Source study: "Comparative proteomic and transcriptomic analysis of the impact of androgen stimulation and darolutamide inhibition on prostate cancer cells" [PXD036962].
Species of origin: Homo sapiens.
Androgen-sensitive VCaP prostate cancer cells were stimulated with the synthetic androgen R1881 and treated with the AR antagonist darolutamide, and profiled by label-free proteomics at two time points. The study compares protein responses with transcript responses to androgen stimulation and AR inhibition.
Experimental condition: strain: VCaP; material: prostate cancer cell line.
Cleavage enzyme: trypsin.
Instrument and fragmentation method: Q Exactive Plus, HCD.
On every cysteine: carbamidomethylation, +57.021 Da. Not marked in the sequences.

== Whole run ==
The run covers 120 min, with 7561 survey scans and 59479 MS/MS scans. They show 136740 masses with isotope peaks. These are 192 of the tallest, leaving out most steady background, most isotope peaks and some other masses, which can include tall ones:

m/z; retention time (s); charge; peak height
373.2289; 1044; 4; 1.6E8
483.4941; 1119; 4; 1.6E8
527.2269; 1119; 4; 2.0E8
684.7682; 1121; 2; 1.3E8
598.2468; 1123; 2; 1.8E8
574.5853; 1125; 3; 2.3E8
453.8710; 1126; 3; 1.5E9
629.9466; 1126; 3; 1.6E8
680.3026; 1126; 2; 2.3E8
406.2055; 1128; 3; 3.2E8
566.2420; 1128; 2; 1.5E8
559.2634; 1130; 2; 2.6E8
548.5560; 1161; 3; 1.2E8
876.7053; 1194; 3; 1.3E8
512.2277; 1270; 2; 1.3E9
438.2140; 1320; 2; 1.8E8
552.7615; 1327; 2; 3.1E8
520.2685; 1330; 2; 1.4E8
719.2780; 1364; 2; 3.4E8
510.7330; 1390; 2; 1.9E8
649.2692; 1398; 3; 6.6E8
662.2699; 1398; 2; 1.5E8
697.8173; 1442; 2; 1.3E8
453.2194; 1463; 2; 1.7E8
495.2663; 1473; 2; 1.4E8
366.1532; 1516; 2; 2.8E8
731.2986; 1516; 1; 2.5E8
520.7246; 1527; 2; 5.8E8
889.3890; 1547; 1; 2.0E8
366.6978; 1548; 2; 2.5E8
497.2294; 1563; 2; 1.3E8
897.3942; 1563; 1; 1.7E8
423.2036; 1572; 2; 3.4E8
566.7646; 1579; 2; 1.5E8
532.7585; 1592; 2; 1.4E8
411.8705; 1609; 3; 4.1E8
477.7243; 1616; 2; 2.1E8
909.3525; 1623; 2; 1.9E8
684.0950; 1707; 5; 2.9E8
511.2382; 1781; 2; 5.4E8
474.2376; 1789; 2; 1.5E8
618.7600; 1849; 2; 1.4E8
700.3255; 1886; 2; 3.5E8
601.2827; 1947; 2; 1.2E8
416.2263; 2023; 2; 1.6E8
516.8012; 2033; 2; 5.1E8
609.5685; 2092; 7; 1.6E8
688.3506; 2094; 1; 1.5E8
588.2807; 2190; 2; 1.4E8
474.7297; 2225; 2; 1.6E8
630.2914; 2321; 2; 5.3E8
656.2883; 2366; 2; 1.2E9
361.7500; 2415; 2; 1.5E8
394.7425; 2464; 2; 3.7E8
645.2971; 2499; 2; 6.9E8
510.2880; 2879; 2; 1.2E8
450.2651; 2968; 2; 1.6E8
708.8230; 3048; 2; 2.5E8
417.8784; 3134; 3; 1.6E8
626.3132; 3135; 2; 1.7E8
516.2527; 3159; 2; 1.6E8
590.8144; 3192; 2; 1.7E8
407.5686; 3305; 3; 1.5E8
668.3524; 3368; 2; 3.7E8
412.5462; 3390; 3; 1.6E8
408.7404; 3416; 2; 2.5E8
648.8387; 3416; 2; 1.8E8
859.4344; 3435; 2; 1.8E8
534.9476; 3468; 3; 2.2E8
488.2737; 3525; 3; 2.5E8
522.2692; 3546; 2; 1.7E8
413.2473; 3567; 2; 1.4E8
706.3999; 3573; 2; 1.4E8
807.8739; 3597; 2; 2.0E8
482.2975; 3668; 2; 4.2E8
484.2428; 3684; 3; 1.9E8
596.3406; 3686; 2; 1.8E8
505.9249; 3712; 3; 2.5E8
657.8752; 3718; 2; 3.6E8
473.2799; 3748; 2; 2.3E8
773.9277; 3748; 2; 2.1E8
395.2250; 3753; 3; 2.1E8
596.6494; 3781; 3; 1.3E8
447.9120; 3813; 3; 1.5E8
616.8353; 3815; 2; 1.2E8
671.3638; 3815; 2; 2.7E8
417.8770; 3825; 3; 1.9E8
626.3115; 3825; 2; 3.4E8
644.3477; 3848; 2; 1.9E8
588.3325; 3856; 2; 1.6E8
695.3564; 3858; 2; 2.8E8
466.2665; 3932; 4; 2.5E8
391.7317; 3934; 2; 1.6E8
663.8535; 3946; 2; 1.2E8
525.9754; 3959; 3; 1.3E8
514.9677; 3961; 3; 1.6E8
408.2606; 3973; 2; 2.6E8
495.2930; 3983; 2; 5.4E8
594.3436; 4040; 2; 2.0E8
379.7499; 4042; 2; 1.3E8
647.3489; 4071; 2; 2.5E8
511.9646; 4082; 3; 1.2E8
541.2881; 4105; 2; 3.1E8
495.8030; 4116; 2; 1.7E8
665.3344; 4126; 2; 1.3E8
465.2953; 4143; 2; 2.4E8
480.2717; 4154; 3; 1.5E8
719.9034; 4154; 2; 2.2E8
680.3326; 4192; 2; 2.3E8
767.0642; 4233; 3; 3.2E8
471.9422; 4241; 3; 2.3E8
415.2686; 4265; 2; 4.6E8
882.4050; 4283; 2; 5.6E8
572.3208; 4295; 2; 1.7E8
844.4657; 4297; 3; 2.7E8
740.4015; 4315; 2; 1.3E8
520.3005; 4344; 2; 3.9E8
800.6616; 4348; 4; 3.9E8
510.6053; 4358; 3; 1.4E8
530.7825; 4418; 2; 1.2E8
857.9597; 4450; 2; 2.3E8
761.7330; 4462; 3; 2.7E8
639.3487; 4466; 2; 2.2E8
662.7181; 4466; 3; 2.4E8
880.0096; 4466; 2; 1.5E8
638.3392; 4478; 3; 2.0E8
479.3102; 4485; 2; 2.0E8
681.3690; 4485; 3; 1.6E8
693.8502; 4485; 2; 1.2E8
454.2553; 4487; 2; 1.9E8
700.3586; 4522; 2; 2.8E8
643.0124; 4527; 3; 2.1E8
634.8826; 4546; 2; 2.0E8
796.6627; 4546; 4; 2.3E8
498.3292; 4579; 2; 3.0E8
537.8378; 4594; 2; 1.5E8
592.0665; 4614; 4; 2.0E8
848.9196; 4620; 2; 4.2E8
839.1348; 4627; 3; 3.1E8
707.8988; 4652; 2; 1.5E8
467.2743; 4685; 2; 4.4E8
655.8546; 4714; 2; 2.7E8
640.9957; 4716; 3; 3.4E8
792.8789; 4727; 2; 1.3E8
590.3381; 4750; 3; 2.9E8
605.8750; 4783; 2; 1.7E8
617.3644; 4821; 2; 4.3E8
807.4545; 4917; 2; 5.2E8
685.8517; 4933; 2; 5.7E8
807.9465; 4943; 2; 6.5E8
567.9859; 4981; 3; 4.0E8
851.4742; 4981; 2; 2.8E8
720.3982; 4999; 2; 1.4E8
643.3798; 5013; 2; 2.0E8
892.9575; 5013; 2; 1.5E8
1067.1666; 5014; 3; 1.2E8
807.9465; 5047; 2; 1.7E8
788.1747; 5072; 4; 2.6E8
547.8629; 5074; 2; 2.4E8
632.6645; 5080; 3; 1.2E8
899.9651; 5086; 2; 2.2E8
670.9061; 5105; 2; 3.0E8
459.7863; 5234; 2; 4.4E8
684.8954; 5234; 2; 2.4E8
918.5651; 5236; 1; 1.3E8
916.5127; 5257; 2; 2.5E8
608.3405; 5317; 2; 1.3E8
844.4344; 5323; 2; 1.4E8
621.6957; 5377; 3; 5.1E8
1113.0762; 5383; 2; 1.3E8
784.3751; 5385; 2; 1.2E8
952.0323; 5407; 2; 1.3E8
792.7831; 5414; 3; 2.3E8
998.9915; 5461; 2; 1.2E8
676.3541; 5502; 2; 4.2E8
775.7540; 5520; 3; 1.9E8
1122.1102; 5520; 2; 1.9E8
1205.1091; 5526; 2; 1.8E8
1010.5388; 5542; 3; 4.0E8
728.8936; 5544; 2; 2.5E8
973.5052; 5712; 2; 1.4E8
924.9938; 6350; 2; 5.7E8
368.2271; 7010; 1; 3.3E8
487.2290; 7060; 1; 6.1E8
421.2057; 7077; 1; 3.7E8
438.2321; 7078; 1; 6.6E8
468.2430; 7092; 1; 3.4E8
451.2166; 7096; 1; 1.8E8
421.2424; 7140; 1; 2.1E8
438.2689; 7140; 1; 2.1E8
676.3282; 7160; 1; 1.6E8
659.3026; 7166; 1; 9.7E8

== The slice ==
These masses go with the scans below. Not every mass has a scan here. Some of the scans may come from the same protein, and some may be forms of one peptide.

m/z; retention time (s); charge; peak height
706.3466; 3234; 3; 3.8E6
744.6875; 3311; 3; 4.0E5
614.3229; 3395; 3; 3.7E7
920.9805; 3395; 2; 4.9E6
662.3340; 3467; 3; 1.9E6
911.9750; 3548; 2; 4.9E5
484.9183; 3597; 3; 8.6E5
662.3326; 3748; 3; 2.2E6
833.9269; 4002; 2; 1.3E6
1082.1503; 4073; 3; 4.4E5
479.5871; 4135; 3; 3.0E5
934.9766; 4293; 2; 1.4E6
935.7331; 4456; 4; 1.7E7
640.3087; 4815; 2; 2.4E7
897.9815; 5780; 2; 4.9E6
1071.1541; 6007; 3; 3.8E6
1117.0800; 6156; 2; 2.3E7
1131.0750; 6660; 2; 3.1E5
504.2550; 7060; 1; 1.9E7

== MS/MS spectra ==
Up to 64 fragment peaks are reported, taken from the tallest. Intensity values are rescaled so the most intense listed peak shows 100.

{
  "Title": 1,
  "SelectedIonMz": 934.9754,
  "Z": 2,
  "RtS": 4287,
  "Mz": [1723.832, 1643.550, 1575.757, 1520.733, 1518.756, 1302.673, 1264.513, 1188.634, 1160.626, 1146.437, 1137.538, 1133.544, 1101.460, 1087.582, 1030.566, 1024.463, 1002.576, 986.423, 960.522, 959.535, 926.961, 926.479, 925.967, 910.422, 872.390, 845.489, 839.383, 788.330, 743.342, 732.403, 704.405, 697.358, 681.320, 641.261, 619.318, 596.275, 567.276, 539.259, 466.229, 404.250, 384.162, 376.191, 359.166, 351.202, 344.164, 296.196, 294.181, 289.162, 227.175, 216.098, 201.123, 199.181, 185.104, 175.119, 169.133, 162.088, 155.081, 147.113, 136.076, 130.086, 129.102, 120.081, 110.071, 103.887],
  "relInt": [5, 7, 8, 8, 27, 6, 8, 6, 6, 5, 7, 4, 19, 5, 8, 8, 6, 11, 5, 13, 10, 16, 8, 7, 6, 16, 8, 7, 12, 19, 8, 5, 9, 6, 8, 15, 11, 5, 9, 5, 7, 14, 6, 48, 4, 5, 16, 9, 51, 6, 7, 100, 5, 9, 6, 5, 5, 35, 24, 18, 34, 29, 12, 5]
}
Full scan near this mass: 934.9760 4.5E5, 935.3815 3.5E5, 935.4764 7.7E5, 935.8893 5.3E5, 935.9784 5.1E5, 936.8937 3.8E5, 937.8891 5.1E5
Peak assignments: y1 at 147.11, y2 at 294.18, y3 at 351.20, y4 at 466.23, y5 at 567.28, y6 at 681.32, y8 at 839.38, y9 at 910.42, y10 at 1024.46, y11 at 1137.54, b1 at 185.10, b5 at 619.32, b6 at 732.40, b7 at 845.49, b8 at 959.54, b9 at 1030.57, b10 at 1087.58, b11 at 1188.63, b12 at 1302.67, b14 at 1518.76, b15 at 1575.76, y1-H2O at 129.10, y1-NH3 at 130.09, a6 at 704.41, a9 at 1002.58, prec-H2O^2 at 925.97, internal-IL-CO at 199.18, internal-TN at 216.10, internal-IL at 227.18, Imm-F at 120.08, Imm-Y at 136.08
Interpretation: [Formyl]-RVYATILNAGTNTDGFK - fair
Source protein: Fatty acid synthase (FASN, P49327), if the peptide is right

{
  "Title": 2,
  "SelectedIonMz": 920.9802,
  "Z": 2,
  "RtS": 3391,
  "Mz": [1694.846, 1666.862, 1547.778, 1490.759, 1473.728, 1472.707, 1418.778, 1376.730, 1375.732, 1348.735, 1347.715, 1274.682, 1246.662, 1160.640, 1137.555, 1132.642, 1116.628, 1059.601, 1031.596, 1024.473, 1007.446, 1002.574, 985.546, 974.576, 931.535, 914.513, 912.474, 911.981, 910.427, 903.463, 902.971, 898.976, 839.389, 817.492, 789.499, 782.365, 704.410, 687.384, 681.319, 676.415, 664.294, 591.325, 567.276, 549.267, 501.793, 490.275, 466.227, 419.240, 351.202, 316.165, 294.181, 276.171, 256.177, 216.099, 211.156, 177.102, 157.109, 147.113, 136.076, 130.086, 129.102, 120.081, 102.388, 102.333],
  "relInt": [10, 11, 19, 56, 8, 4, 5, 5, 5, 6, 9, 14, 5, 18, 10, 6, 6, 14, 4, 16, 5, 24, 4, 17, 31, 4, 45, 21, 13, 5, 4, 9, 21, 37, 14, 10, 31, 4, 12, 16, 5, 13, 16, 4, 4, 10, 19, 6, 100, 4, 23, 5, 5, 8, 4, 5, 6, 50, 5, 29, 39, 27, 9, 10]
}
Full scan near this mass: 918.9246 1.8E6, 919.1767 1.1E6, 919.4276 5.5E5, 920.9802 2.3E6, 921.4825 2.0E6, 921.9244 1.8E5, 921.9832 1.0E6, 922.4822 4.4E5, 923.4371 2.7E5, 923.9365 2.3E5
Peak assignments: y1 at 147.11, y2 at 294.18, y3 at 351.20, y4 at 466.23, y5 at 567.28, y6 at 681.32, y7 at 782.37, y8 at 839.39, y9 at 910.43, y10 at 1024.47, y11 at 1137.56, b2 at 256.18, b3 at 419.24, b4 at 490.28, b5 at 591.33, b6 at 704.41, b7 at 817.49, b8 at 931.54, b9 at 1002.57, b9^2 at 501.79, b10 at 1059.60, b11 at 1160.64, b12 at 1274.68, b13 at 1375.73, b14 at 1490.76, b15 at 1547.78, b16 at 1694.85, y1-H2O at 129.10, y1-NH3 at 130.09, y2-H2O at 276.17, y5-H2O at 549.27, y6-NH3 at 664.29, y10-NH3 at 1007.45, b6-NH3 at 687.38, b8-NH3 at 914.51, b9-NH3 at 985.55, b14-NH3 at 1473.73, a6 at 676.42, a7 at 789.50, a9 at 974.58, a10 at 1031.60, a11 at 1132.64, a16 at 1666.86, prec-H2O^2 at 911.98, prec-NH3^2 at 912.47, internal-TN at 216.10, Imm-F at 120.08, Imm-Y at 136.08, b13 13C at 1376.73
Interpretation: RVYATILNAGTNTDGFK - firm
Source protein: Fatty acid synthase (FASN, P49327)

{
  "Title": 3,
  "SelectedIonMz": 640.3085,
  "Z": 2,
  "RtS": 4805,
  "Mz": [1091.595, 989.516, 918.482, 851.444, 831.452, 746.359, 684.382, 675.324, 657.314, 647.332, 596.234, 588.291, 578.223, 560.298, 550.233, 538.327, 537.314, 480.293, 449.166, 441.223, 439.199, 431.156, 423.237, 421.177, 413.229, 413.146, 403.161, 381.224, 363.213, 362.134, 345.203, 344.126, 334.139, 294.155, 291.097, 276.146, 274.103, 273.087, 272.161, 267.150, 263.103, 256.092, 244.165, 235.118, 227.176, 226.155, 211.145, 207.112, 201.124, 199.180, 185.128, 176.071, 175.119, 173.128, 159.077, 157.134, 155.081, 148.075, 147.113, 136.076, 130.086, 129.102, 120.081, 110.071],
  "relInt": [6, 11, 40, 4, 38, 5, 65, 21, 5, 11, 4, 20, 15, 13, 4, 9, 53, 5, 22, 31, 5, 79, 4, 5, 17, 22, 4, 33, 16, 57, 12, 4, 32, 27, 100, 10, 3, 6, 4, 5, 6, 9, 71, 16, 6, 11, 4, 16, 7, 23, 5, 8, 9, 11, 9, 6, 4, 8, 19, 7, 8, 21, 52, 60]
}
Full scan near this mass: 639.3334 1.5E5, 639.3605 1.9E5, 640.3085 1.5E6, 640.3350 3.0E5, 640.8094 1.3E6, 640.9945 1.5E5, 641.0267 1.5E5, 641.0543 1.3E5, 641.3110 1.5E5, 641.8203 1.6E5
Peak assignments: y1 at 147.11, y2 at 244.17, y3 at 381.22, y4 at 480.29, y5 at 537.31, y6 at 684.38, y7 at 831.45, y8 at 918.48, y9 at 989.52, b1 at 176.07, b2 at 291.10, b3 at 362.13, b4 at 449.17, b5 at 596.23, y1-H2O at 129.10, y1-NH3 at 130.09, y2-H2O at 226.16, y3-H2O at 363.21, b2-H2O at 273.09, b3-H2O at 344.13, b4-H2O at 431.16, b5-H2O at 578.22, a1 at 148.08, a2 at 263.10, a3 at 334.14, internal-AS at 159.08, internal-HP at 235.12, internal-DAS-H2O at 256.09, internal-DAS at 274.10, internal-GVH at 294.16, internal-SFFG at 439.20, internal-FGVH at 441.22, Imm-H at 110.07, Imm-F at 120.08
Interpretation: [Formyl]-FDASFFGVHPK - good
Source protein: Fatty acid synthase (FASN, P49327)

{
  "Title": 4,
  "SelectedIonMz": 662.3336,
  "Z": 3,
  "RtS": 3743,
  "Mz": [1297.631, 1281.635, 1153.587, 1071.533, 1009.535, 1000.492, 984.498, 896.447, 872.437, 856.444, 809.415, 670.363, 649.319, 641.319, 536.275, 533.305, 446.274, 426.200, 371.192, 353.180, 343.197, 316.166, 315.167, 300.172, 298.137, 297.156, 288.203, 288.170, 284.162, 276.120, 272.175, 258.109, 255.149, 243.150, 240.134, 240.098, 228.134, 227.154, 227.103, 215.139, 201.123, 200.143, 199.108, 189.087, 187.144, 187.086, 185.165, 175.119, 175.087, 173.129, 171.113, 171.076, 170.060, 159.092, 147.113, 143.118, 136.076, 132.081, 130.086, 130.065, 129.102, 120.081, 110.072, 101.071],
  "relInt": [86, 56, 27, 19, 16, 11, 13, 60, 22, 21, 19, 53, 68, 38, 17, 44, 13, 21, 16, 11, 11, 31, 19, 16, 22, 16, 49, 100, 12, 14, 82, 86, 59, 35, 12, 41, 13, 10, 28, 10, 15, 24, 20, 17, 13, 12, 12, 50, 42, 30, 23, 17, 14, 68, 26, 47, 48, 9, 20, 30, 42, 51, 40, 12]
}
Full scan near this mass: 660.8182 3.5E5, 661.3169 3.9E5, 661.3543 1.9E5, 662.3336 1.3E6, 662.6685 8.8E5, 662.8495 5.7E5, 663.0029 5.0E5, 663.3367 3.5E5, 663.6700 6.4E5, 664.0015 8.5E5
Peak assignments: y1 at 175.12, y4 at 446.27, y5 at 533.31, y6 at 670.36, y7 at 872.44, y8 at 1000.49, y9 at 1071.53, y9^2 at 536.28, y11 at 1297.63, y11^2 at 649.32, b2 at 300.17, b8-H2O at 896.45, a2 at 272.18, internal-STS-H2O at 258.11, internal-STS at 276.12, internal-PEA at 298.14, internal-PEAQ at 426.20, Imm-Q at 101.07, Imm-H at 110.07, Imm-W at 159.09
Interpretation: WLSTSIPEAQW[Oxidation]HSSLAR - fair
Source protein: Fatty acid synthase (FASN, P49327), if the peptide is right

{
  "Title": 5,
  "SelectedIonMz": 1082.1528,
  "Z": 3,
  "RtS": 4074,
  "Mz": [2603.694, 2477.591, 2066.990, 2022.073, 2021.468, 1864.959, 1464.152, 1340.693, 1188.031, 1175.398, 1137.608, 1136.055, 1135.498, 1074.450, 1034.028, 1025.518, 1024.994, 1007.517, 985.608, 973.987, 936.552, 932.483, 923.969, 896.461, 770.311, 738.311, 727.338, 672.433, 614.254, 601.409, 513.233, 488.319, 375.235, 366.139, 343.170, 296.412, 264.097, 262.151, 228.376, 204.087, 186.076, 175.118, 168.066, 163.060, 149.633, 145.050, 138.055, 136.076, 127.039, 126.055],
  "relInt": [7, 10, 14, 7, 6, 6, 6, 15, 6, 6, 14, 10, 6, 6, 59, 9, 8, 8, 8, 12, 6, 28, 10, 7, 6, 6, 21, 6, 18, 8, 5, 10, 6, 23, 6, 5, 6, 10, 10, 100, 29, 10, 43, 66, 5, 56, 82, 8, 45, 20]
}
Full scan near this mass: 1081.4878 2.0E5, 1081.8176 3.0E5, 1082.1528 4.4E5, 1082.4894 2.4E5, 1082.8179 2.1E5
Peak assignments: y1 at 175.12, y2 at 262.15, y3 at 375.24, y4 at 488.32, y5 at 601.41, y6 at 672.43, y8 at 936.55, b5 at 614.25, b6 at 727.34, b9-NH3 at 1074.45, oxonium HexNAc fragment at 138.06, oxonium HexNAc-2H2O at 168.07, oxonium HexNAc-H2O at 186.08, oxonium HexNAc at 204.09, oxonium HexHexNAc at 366.14, Y0^2 at 932.48, Y1^2 at 1034.03, Imm-Y at 136.08
Interpretation: FEAEHISN[Glycan:HexNAc2Hex6]YTALLLSR with an M+2 precursor - good
Source protein: Semaphorin-4B (SEMA4B, Q9NPR2)

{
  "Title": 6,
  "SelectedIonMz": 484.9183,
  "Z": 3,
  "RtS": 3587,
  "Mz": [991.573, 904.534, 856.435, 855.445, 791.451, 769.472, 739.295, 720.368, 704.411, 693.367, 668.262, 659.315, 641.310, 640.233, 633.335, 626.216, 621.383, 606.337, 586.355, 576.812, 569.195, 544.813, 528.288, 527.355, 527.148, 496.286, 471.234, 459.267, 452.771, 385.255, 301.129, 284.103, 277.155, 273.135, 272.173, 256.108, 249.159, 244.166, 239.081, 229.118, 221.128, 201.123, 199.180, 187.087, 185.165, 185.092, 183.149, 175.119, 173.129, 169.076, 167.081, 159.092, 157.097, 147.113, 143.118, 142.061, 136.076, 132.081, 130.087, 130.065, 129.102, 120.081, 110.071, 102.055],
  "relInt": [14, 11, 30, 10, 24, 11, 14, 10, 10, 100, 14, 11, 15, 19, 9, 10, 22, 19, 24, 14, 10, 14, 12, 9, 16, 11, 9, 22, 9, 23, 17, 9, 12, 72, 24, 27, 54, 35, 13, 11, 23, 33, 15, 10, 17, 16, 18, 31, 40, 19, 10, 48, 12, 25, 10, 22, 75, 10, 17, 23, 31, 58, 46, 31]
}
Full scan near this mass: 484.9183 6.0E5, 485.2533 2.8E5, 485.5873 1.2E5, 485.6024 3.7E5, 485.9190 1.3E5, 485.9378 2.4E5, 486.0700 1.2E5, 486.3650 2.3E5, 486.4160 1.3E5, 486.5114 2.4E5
Peak assignments: y1 at 175.12, y2 at 272.17, y3 at 385.26, y5 at 621.38, y7 at 855.45, y9^2 at 528.29, y10^2 at 576.81, b2 at 301.13, y7-CH4SO at 791.45, y8-CH4SO at 904.53, y9-CH4SO at 991.57, y9-CH4SO^2 at 496.29, y10-CH4SO^2 at 544.81, b2-NH3 at 284.10, a2 at 273.14, Imm-H at 110.07, Imm-W at 159.09
Interpretation: NWPSLSM[Oxidation]HVLPR - firm
Source protein: Laminin subunit alpha-5 (LAMA5, O15230)

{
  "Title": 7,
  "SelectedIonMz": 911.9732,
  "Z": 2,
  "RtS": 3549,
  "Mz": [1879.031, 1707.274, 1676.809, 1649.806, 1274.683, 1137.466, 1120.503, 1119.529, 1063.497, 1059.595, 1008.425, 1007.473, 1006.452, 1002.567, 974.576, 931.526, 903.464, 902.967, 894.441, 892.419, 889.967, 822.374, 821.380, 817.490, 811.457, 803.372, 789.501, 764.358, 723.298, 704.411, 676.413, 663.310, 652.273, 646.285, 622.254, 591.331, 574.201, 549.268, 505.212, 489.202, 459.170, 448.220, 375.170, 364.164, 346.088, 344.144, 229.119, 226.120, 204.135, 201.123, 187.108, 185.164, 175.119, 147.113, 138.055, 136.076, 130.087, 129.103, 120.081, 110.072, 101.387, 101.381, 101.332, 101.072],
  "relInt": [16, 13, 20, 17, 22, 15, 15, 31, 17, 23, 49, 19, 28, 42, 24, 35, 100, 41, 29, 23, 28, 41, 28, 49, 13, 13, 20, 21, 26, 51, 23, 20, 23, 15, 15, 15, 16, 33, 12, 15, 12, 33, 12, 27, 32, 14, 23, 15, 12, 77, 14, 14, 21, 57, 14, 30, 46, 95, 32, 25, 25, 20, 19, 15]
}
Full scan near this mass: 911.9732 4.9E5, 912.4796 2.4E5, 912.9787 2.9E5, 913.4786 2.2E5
Relative to scan 2, the neutral mass is about 18.01 Da lighter. Shared peaks include that scan's b5, b6, b7, b8, b9, b10, b12 and y1. Shifted by that mass: scan 2's y4 to 448.22, y5 to 549.27, y6 to 663.31, y7 to 764.36, y8 to 821.38.
Peak assignments: y1 at 147.11, y4 at 448.22, y5 at 549.27, y6 at 663.31, y7 at 764.36, y8 at 821.38, y9 at 892.42, y10 at 1006.45, y11 at 1119.53, b5 at 591.33, b6 at 704.41, b7 at 817.49, b8 at 931.53, b9 at 1002.57, b10 at 1059.60, b12 at 1274.68, y1-H2O at 129.10, y1-NH3 at 130.09, y6-NH3 at 646.29, y8-H2O at 803.37, y16-NH3 at 1649.81, a6 at 676.41, a7 at 789.50, a9 at 974.58, prec-H2O^2 at 902.97, prec-NH3^2 at 903.46, Imm-F at 120.08, Imm-Y at 136.08
Interpretation: RVYATILNAGTNTD[Dehydrated]GFK - fair; RVYATILNAGTNT[Dehydrated]DGFK - speculative
The site of the modification is ambiguous.
Source protein: Fatty acid synthase (FASN, P49327)

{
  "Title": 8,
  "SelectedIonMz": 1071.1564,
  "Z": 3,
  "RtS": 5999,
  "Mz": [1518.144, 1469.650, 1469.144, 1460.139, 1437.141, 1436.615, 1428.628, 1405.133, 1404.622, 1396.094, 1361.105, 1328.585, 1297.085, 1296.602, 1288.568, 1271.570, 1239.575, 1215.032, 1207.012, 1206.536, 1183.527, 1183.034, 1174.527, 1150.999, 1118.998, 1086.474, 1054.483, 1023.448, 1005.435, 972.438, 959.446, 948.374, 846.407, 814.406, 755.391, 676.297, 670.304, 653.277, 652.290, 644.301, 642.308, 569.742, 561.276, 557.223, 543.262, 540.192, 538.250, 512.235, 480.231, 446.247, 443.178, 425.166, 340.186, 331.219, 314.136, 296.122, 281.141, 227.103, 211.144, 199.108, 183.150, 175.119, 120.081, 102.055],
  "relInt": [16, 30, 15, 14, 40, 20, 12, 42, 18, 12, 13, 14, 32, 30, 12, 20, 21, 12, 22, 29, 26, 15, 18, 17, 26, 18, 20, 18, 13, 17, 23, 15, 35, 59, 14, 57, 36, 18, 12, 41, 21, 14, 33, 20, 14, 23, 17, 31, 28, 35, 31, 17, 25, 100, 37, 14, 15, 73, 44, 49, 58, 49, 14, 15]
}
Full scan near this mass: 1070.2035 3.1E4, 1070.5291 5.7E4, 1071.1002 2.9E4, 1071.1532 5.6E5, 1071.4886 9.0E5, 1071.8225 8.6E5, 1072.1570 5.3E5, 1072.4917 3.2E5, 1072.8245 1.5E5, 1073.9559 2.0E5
Peak assignments: y1 at 175.12, y2 at 331.22, y3 at 446.25, y4 at 561.28, y4^2 at 281.14, y5 at 676.30, y8 at 1023.45, y8^2 at 512.24, y9^2 at 569.74, y15^2 at 846.41, y18^2 at 1086.47, y19^2 at 1151.00, y20^2 at 1215.03, y21^2 at 1271.57, y22^2 at 1328.59, y24^2 at 1436.62, b2 at 211.14, b3 at 340.19, b6 at 670.30, y4-H2O at 543.26, y8-CH4SO at 959.45, y8-H2O at 1005.44, y8-CH4SO^2 at 480.23, y15-CH4SO^2 at 814.41, y18-CH4SO^2 at 1054.48, y20-CH4SO^2 at 1183.03, y20-NH3^2 at 1206.54, y21-CH4SO^2 at 1239.58, y22-CH4SO^2 at 1296.60, b5-H2O at 538.25, b6-H2O at 652.29, b6-NH3 at 653.28, a2 at 183.15, a6 at 642.31, internal-PE-CO at 199.11, internal-PE at 227.10, internal-PES-H2O at 296.12, internal-PES at 314.14, internal-PESE at 443.18, internal-PESEN at 557.22, Imm-E at 102.06, Imm-F at 120.08, y20-CH4SO^2 13C at 1183.53
Interpretation: LPESENLQEFW[Dioxidation]DNLIGGVDM[Oxidation]VTDDDRR - good
Source protein: Fatty acid synthase (FASN, P49327)

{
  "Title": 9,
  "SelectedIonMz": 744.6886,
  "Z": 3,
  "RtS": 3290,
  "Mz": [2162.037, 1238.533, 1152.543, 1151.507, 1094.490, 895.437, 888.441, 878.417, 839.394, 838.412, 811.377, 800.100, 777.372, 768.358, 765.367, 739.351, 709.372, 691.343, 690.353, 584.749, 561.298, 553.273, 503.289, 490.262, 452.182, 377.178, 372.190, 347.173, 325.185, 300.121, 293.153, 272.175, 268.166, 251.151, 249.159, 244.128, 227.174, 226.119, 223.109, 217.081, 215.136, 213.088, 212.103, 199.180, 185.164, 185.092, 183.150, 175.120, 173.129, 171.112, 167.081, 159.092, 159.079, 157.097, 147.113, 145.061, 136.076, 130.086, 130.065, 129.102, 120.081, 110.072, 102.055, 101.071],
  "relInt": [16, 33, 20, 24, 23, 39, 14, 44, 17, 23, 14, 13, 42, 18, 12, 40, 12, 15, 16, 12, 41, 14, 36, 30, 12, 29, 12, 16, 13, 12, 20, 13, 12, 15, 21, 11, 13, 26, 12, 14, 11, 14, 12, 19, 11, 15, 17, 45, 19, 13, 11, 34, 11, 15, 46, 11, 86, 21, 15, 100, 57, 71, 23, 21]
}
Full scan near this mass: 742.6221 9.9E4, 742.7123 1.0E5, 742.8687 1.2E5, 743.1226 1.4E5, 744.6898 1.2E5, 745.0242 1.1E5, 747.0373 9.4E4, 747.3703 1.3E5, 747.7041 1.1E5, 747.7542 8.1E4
Peak assignments: y3 at 377.18, y4 at 490.26, y5 at 561.30, y6 at 690.35, y7 at 777.37, y8 at 878.42, y10 at 1094.49, y11 at 1151.51, y12 at 1238.53, b2 at 159.08, b6 at 553.27, b7 at 739.35, b8 at 838.41, b9 at 895.44, internal-GVS-H2O at 226.12, internal-GVS at 244.13, Imm-E at 102.06, Imm-H at 110.07, Imm-W at 159.09
Interpretation: GTHTGVWVGVSGSETSEALSRD - firm
Source protein: Fatty acid synthase (FASN, P49327)

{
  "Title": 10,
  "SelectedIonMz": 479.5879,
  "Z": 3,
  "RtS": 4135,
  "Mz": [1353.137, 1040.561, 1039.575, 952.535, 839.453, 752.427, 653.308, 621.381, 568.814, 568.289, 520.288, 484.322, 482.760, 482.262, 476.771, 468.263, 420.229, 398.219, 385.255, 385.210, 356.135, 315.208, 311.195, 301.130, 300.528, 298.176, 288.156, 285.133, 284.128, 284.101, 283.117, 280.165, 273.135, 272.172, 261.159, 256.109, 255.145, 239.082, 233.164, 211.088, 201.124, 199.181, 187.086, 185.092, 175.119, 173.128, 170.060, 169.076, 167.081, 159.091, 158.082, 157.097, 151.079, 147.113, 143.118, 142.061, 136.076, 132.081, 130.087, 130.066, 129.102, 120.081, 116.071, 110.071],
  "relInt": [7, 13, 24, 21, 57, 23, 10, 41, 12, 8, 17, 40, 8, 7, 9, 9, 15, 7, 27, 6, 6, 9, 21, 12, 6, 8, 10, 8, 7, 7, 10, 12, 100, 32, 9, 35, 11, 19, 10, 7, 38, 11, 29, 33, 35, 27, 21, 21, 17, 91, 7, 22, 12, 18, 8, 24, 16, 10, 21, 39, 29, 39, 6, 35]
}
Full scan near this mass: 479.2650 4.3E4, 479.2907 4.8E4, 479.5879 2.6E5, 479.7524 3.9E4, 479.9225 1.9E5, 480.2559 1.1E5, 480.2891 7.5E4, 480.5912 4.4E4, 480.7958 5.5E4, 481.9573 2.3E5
Compared with scan 6, the neutral mass is about 15.99 Da lighter. Recurring here: that scan's b2, y1, y2, y3 and y5. Shifted by that mass, divided by the ion's charge: scan 6's y7 to 839.45, y9^2 to 520.29, y10^2 to 568.81.
Peak assignments: y1 at 175.12, y2 at 272.17, y3 at 385.26, y4 at 484.32, y5 at 621.38, y5^2 at 311.20, y6 at 752.43, y7 at 839.45, y7^2 at 420.23, y8 at 952.54, y8^2 at 476.77, y9 at 1039.58, y9^2 at 520.29, y10^2 at 568.81, b2 at 301.13, y2-NH3 at 255.15, y8-NH3^2 at 468.26, b2-H2O at 283.12, b2-NH3 at 284.10, a2 at 273.14, internal-PS-CO at 157.10, internal-PS-H2O at 167.08, internal-SL-CO at 173.13, internal-PS at 185.09, internal-SL at 201.12, internal-PSL-H2O at 280.17, internal-SLS at 288.16, internal-PSL at 298.18, internal-SMH at 356.14, internal-PSLS at 385.21, internal-PSLSMH at 653.31, Imm-H at 110.07, Imm-W at 159.09
Interpretation: NWPSLSMHVLPR - firm
Source protein: Laminin subunit alpha-5 (LAMA5, O15230)

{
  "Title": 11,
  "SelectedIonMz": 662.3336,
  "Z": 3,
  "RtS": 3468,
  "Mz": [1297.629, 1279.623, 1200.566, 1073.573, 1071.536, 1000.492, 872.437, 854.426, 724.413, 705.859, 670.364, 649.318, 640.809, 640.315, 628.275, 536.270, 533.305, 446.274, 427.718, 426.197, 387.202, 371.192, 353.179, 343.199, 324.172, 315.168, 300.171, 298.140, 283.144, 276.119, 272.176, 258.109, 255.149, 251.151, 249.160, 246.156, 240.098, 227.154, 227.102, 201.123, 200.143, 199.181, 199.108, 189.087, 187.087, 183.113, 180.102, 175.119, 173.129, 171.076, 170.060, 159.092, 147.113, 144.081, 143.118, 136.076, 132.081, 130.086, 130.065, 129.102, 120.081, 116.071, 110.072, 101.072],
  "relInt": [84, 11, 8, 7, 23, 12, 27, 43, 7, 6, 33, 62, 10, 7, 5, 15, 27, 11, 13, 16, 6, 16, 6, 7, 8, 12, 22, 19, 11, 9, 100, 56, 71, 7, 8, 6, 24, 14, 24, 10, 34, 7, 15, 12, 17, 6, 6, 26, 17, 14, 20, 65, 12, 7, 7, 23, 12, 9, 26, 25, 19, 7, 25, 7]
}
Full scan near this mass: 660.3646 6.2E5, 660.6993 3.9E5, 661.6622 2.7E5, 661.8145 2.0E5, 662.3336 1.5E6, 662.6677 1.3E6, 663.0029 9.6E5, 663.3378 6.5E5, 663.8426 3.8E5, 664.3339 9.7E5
Peak assignments: y1 at 175.12, y2 at 246.16, y4 at 446.27, y5 at 533.31, y6 at 670.36, y7 at 872.44, y8 at 1000.49, y9 at 1071.54, y9^2 at 536.27, y10 at 1200.57, y11 at 1297.63, y11^2 at 649.32, y12^2 at 705.86, b2 at 300.17, b3 at 387.20, y7-H2O at 854.43, y7-H2O^2 at 427.72, y11-H2O at 1279.62, y11-H2O^2 at 640.32, y11-NH3^2 at 640.81, a2 at 272.18, internal-ST-H2O at 171.08, internal-LS-CO at 173.13, internal-LS-H2O at 183.11, internal-ST at 189.09, internal-PE-CO at 199.11, internal-LS at 201.12, internal-PE at 227.10, internal-STS-H2O at 258.11, internal-STS at 276.12, internal-PEA at 298.14, internal-PEAQ at 426.20, internal-PEAQW[Oxidation] at 628.28, Imm-Q at 101.07, Imm-H at 110.07, Imm-W at 159.09
Interpretation: WLSTSIPEAQW[Oxidation]HSSLAR - fair
Source protein: Fatty acid synthase (FASN, P49327), if the peptide is right

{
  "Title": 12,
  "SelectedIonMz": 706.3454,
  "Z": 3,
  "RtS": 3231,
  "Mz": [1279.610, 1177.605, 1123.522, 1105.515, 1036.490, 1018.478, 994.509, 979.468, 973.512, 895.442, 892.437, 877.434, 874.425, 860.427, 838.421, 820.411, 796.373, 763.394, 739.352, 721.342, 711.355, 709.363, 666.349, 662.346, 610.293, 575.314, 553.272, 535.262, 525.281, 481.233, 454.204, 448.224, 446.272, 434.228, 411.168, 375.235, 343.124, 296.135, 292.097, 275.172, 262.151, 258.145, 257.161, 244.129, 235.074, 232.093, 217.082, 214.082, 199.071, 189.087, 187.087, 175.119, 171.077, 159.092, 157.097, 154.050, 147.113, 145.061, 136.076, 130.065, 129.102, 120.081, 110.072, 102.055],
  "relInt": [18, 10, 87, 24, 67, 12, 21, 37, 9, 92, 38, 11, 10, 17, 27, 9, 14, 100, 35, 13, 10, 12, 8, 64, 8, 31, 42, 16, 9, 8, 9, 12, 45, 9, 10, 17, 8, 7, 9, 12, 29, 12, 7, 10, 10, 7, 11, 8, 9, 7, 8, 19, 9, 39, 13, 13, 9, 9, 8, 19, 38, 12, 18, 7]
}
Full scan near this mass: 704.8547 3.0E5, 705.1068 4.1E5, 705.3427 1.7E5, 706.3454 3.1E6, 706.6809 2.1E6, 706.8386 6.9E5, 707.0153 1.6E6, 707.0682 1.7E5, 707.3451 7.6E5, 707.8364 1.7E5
Relative to scan 9, this peptide measures about 115.03 Da lighter. Shared peaks include that scan's b6, b7, b8 and b9. Moved by the same mass: scan 9's y3 to 262.15 (y2 here), y4 to 375.24 (y3 here), y5 to 446.27 (y4 here), y6 to 575.31 (y5 here), y7 to 662.35 (y6 here).
Peak assignments: y1 at 175.12, y2 at 262.15, y3 at 375.24, y4 at 446.27, y5 at 575.31, y6 at 662.35, y7 at 763.39, y8 at 892.44, y9 at 979.47, y10 at 1036.49, y11 at 1123.52, y13 at 1279.61, b3 at 296.14, b5 at 454.20, b6 at 553.27, b7 at 739.35, b8 at 838.42, b9 at 895.44, b9^2 at 448.22, b10 at 994.51, y8-H2O at 874.43, y9-H2O^2 at 481.23, y10-H2O at 1018.48, y11-H2O at 1105.52, b6-H2O at 535.26, b7-H2O at 721.34, b8-H2O at 820.41, b9-H2O at 877.43, a6 at 525.28, a7 at 711.36, internal-GV-CO at 129.10, internal-SG at 145.06, internal-GV at 157.10, internal-TS-H2O at 171.08, internal-TS at 189.09, internal-SE-H2O at 199.07, internal-SGS-H2O at 214.08, internal-SE at 217.08, internal-SGS at 232.09, internal-GVS at 244.13, internal-TGV at 258.15, Imm-E at 102.06, Imm-H at 110.07, Imm-W at 159.09
Interpretation: GTHTGVWVGVSGSETSEALSR - firm
Source protein: Fatty acid synthase (FASN, P49327)
Further peaks fit a co-eluting peptide: SM[Oxidation]GFIGHYLDQK (2+, m/z 706.34): y1 at 147.11, b2 at 235.07, y2 at 275.17, b3 at 292.10, y5 at 666.35, y7 at 860.43, y8 at 973.51, y10 at 1177.61

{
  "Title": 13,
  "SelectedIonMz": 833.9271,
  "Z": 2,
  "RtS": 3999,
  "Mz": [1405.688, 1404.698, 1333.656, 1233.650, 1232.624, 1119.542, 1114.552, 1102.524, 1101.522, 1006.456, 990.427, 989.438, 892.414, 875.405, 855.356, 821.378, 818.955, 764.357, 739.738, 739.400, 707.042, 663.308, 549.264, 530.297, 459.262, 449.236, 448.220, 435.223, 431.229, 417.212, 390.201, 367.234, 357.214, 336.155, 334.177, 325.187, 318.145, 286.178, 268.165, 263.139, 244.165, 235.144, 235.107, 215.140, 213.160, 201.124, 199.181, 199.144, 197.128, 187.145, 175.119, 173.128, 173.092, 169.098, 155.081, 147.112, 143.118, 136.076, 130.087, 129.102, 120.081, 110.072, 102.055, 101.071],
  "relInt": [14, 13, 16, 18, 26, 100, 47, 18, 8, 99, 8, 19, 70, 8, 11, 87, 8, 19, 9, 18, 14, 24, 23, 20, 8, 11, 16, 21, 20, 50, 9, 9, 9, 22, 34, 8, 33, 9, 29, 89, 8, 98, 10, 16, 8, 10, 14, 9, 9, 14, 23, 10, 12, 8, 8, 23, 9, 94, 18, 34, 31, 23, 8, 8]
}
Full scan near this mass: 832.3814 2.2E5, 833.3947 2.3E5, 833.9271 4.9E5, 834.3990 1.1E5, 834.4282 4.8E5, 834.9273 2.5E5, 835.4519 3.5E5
Peak assignments: y1 at 147.11, y4 at 448.22, y5 at 549.26, y6 at 663.31, y7 at 764.36, y8 at 821.38, y9 at 892.41, y10 at 1006.46, y11 at 1119.54, y12 at 1232.62, y14 at 1404.70, b2 at 263.14, b3 at 334.18, b4 at 435.22, y1-H2O at 129.10, y1-NH3 at 130.09, y10-NH3 at 989.44, y11-H2O at 1101.52, y11-NH3 at 1102.52, b4-H2O at 417.21, b5-H2O at 530.30, a2 at 235.14, internal-AT-H2O at 155.08, internal-AT at 173.09, internal-TI-CO at 187.15, internal-TI-H2O at 197.13, internal-TI at 215.14, internal-YA at 235.11, internal-ATI-H2O at 268.17, internal-ATI at 286.18, internal-YAT-H2O at 318.15, internal-YAT at 336.16, internal-YATI at 449.24, Imm-F at 120.08, Imm-Y at 136.08
Interpretation: VYATILNAGTNTD[Dehydrated]GFK - good
Source protein: Fatty acid synthase (FASN, P49327)

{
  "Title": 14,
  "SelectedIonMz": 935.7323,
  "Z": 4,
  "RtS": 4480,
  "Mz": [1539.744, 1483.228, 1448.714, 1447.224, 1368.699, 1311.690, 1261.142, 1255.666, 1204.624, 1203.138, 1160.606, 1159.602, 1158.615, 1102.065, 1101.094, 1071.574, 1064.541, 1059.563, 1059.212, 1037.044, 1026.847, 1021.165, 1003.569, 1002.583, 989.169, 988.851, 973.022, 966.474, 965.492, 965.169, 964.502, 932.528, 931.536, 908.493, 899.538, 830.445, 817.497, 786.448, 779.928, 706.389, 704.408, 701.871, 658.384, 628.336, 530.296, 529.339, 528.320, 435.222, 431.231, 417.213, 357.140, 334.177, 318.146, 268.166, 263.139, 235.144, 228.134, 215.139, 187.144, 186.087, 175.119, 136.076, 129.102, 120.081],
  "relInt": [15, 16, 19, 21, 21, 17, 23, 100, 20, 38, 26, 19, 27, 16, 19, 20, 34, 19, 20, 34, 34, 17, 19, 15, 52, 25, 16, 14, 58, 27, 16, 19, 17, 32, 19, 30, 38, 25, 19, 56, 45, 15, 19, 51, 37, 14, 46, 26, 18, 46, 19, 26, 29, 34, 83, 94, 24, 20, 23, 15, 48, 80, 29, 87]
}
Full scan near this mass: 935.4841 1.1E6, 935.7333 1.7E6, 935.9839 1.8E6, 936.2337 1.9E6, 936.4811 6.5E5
Peak assignments: y1 at 175.12, y4 at 529.34, y5 at 658.38, y6 at 786.45, y7 at 899.54, y9 at 1071.57, y10 at 1158.62, y11 at 1255.67, y11^2 at 628.34, y12^2 at 701.87, y15^2 at 830.45, b6 at 704.41, b7 at 817.50, b8 at 931.54, b9 at 1002.58, b10^2 at 530.30, b2-NH3^2 at 120.08, internal-VYA at 334.18, internal-PSGD at 357.14, internal-VYAT at 435.22, Imm-Y at 136.08
Interpretation: RVYATILNAGTNTDGFKEQGVTFPSGDIQEQLIR with an M+1 precursor - fair; RVYATILNAGTN[Deamidated]TDGFKEQGVTFPSGDIQEQLIR - speculative
Either deamidation, or the instrument picked a heavier isotope.
Source protein: Fatty acid synthase (FASN, P49327)

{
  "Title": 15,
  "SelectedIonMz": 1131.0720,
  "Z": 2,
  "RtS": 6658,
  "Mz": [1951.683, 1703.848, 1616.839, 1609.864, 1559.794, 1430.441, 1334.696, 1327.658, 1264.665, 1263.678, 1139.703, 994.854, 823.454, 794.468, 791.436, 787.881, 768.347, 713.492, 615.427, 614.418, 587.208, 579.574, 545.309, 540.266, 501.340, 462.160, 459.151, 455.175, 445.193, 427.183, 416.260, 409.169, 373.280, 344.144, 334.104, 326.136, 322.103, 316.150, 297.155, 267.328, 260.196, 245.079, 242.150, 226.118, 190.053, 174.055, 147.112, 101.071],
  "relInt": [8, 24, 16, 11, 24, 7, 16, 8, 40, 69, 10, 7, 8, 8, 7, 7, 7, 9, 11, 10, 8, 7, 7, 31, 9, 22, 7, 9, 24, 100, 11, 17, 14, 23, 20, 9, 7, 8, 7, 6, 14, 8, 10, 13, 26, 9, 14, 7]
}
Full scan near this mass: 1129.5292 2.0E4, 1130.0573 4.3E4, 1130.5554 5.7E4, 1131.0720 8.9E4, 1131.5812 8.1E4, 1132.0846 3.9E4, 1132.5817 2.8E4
Peak assignments: y3 at 416.26, y4 at 545.31, y6 at 791.44, y10 at 1263.68, y11 at 1334.70, y13 at 1559.79, y14 at 1616.84, y15 at 1703.85, b2 at 245.08, b3 at 344.14, b4 at 445.19, b3-H2O at 326.14, b4-H2O at 427.18, b5-H2O at 540.27, a3 at 316.15, internal-PQ at 226.12, internal-QL at 242.15, internal-PQA at 297.16, Imm-Q at 101.07
Interpretation: [Formyl]-DTVTISGPQAPVFEFVEQLR - good
Source protein: Fatty acid synthase (FASN, P49327)

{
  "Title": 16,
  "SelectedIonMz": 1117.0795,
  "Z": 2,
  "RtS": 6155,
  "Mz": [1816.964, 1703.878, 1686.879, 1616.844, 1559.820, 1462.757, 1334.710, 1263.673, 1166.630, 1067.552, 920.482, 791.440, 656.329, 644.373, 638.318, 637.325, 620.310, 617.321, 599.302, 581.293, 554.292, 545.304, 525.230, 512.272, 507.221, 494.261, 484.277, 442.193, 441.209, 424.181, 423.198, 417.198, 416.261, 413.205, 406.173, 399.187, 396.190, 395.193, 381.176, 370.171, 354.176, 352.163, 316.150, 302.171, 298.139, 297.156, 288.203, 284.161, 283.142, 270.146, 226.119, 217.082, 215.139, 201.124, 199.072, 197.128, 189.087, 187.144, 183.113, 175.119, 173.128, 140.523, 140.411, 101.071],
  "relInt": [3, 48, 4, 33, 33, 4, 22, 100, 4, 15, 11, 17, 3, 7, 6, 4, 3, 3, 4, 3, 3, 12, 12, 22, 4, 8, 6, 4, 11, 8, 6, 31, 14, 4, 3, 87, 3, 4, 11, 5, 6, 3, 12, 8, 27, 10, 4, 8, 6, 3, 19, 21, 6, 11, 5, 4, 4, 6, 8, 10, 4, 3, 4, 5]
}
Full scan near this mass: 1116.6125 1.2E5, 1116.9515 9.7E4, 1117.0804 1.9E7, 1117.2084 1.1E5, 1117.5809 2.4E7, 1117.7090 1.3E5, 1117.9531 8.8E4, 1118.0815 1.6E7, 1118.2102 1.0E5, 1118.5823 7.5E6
Against scan 15, this peptide measures about 27.98 Da lighter. Recurring here: scan 15's y3, y4, y6, y10, y11, y13, y14 and y15. Shifted by that mass: that scan's b3 to 316.15, b4 to 417.20.
Peak assignments: y1 at 175.12, y2 at 288.20, y3 at 416.26, y4 at 545.30, y5 at 644.37, y6 at 791.44, y7 at 920.48, y9 at 1166.63, y10 at 1263.67, y11 at 1334.71, y12 at 1462.76, y13 at 1559.82, y14 at 1616.84, y15 at 1703.88, y16 at 1816.96, b2 at 217.08, b3 at 316.15, b4 at 417.20, b2-H2O at 199.07, b3-H2O at 298.14, b4-H2O at 399.19, b5-H2O at 512.27, b6-H2O at 599.30, b7-H2O at 656.33, a2 at 189.09, internal-TV-CO at 173.13, internal-TV-H2O at 183.11, internal-TI-CO at 187.14, internal-PV at 197.13, internal-TV at 201.12, internal-TI at 215.14, internal-PQ at 226.12, internal-GPQ at 283.14, internal-TVT-H2O at 284.16, internal-PQA at 297.16, internal-TVT at 302.17, internal-GPQA at 354.18, internal-SGPQ at 370.17, internal-PVFEF at 620.31, Imm-Q at 101.07
Interpretation: DTVTISGPQAPVFEFVEQLR - firm
Source protein: Fatty acid synthase (FASN, P49327)

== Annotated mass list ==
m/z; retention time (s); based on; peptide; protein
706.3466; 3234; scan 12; GTHTGVWVGVSGSETSEALSR; FASN
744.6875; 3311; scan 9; GTHTGVWVGVSGSETSEALSRD; FASN
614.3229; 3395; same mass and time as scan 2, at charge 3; RVYATILNAGTNTDGFK; FASN
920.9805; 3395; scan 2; RVYATILNAGTNTDGFK; FASN
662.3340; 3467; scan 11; WLSTSIPEAQW[Oxidation]HSSLAR (uncertain); FASN, if the peptide is right
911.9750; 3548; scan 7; RVYATILNAGTNTD[Dehydrated]GFK (site uncertain); FASN
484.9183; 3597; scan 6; NWPSLSM[Oxidation]HVLPR; LAMA5
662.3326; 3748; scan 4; WLSTSIPEAQW[Oxidation]HSSLAR (uncertain); FASN, if the peptide is right
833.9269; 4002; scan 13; VYATILNAGTNTD[Dehydrated]GFK; FASN
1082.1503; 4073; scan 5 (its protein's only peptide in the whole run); FEAEHISN[Glycan:HexNAc2Hex6]YTALLLSR with an M+2 precursor; SEMA4B (rests on one peptide)
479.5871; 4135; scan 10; NWPSLSMHVLPR; LAMA5
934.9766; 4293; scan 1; [Formyl]-RVYATILNAGTNTDGFK (uncertain); FASN, if the peptide is right
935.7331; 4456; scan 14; RVYATILNAGTNTDGFKEQGVTFPSGDIQEQLIR with an M+1 precursor (uncertain); FASN
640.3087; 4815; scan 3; [Formyl]-FDASFFGVHPK; FASN
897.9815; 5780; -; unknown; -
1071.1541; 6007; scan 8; LPESENLQEFW[Dioxidation]DNLIGGVDM[Oxidation]VTDDDRR; FASN
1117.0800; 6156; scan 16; DTVTISGPQAPVFEFVEQLR; FASN
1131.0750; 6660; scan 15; [Formyl]-DTVTISGPQAPVFEFVEQLR; FASN
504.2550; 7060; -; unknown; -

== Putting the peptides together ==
- Scans 2, 3, 7, 8, 9, 12, 13, 14, 15 and 16: 8 peptides of Fatty acid synthase (FASN, P49327). These scans cover residues 13-39, 60-70, 102-123, 241-274 and 647-666 of its 2511 residues. Scans 1, 4 and 11 may belong here too.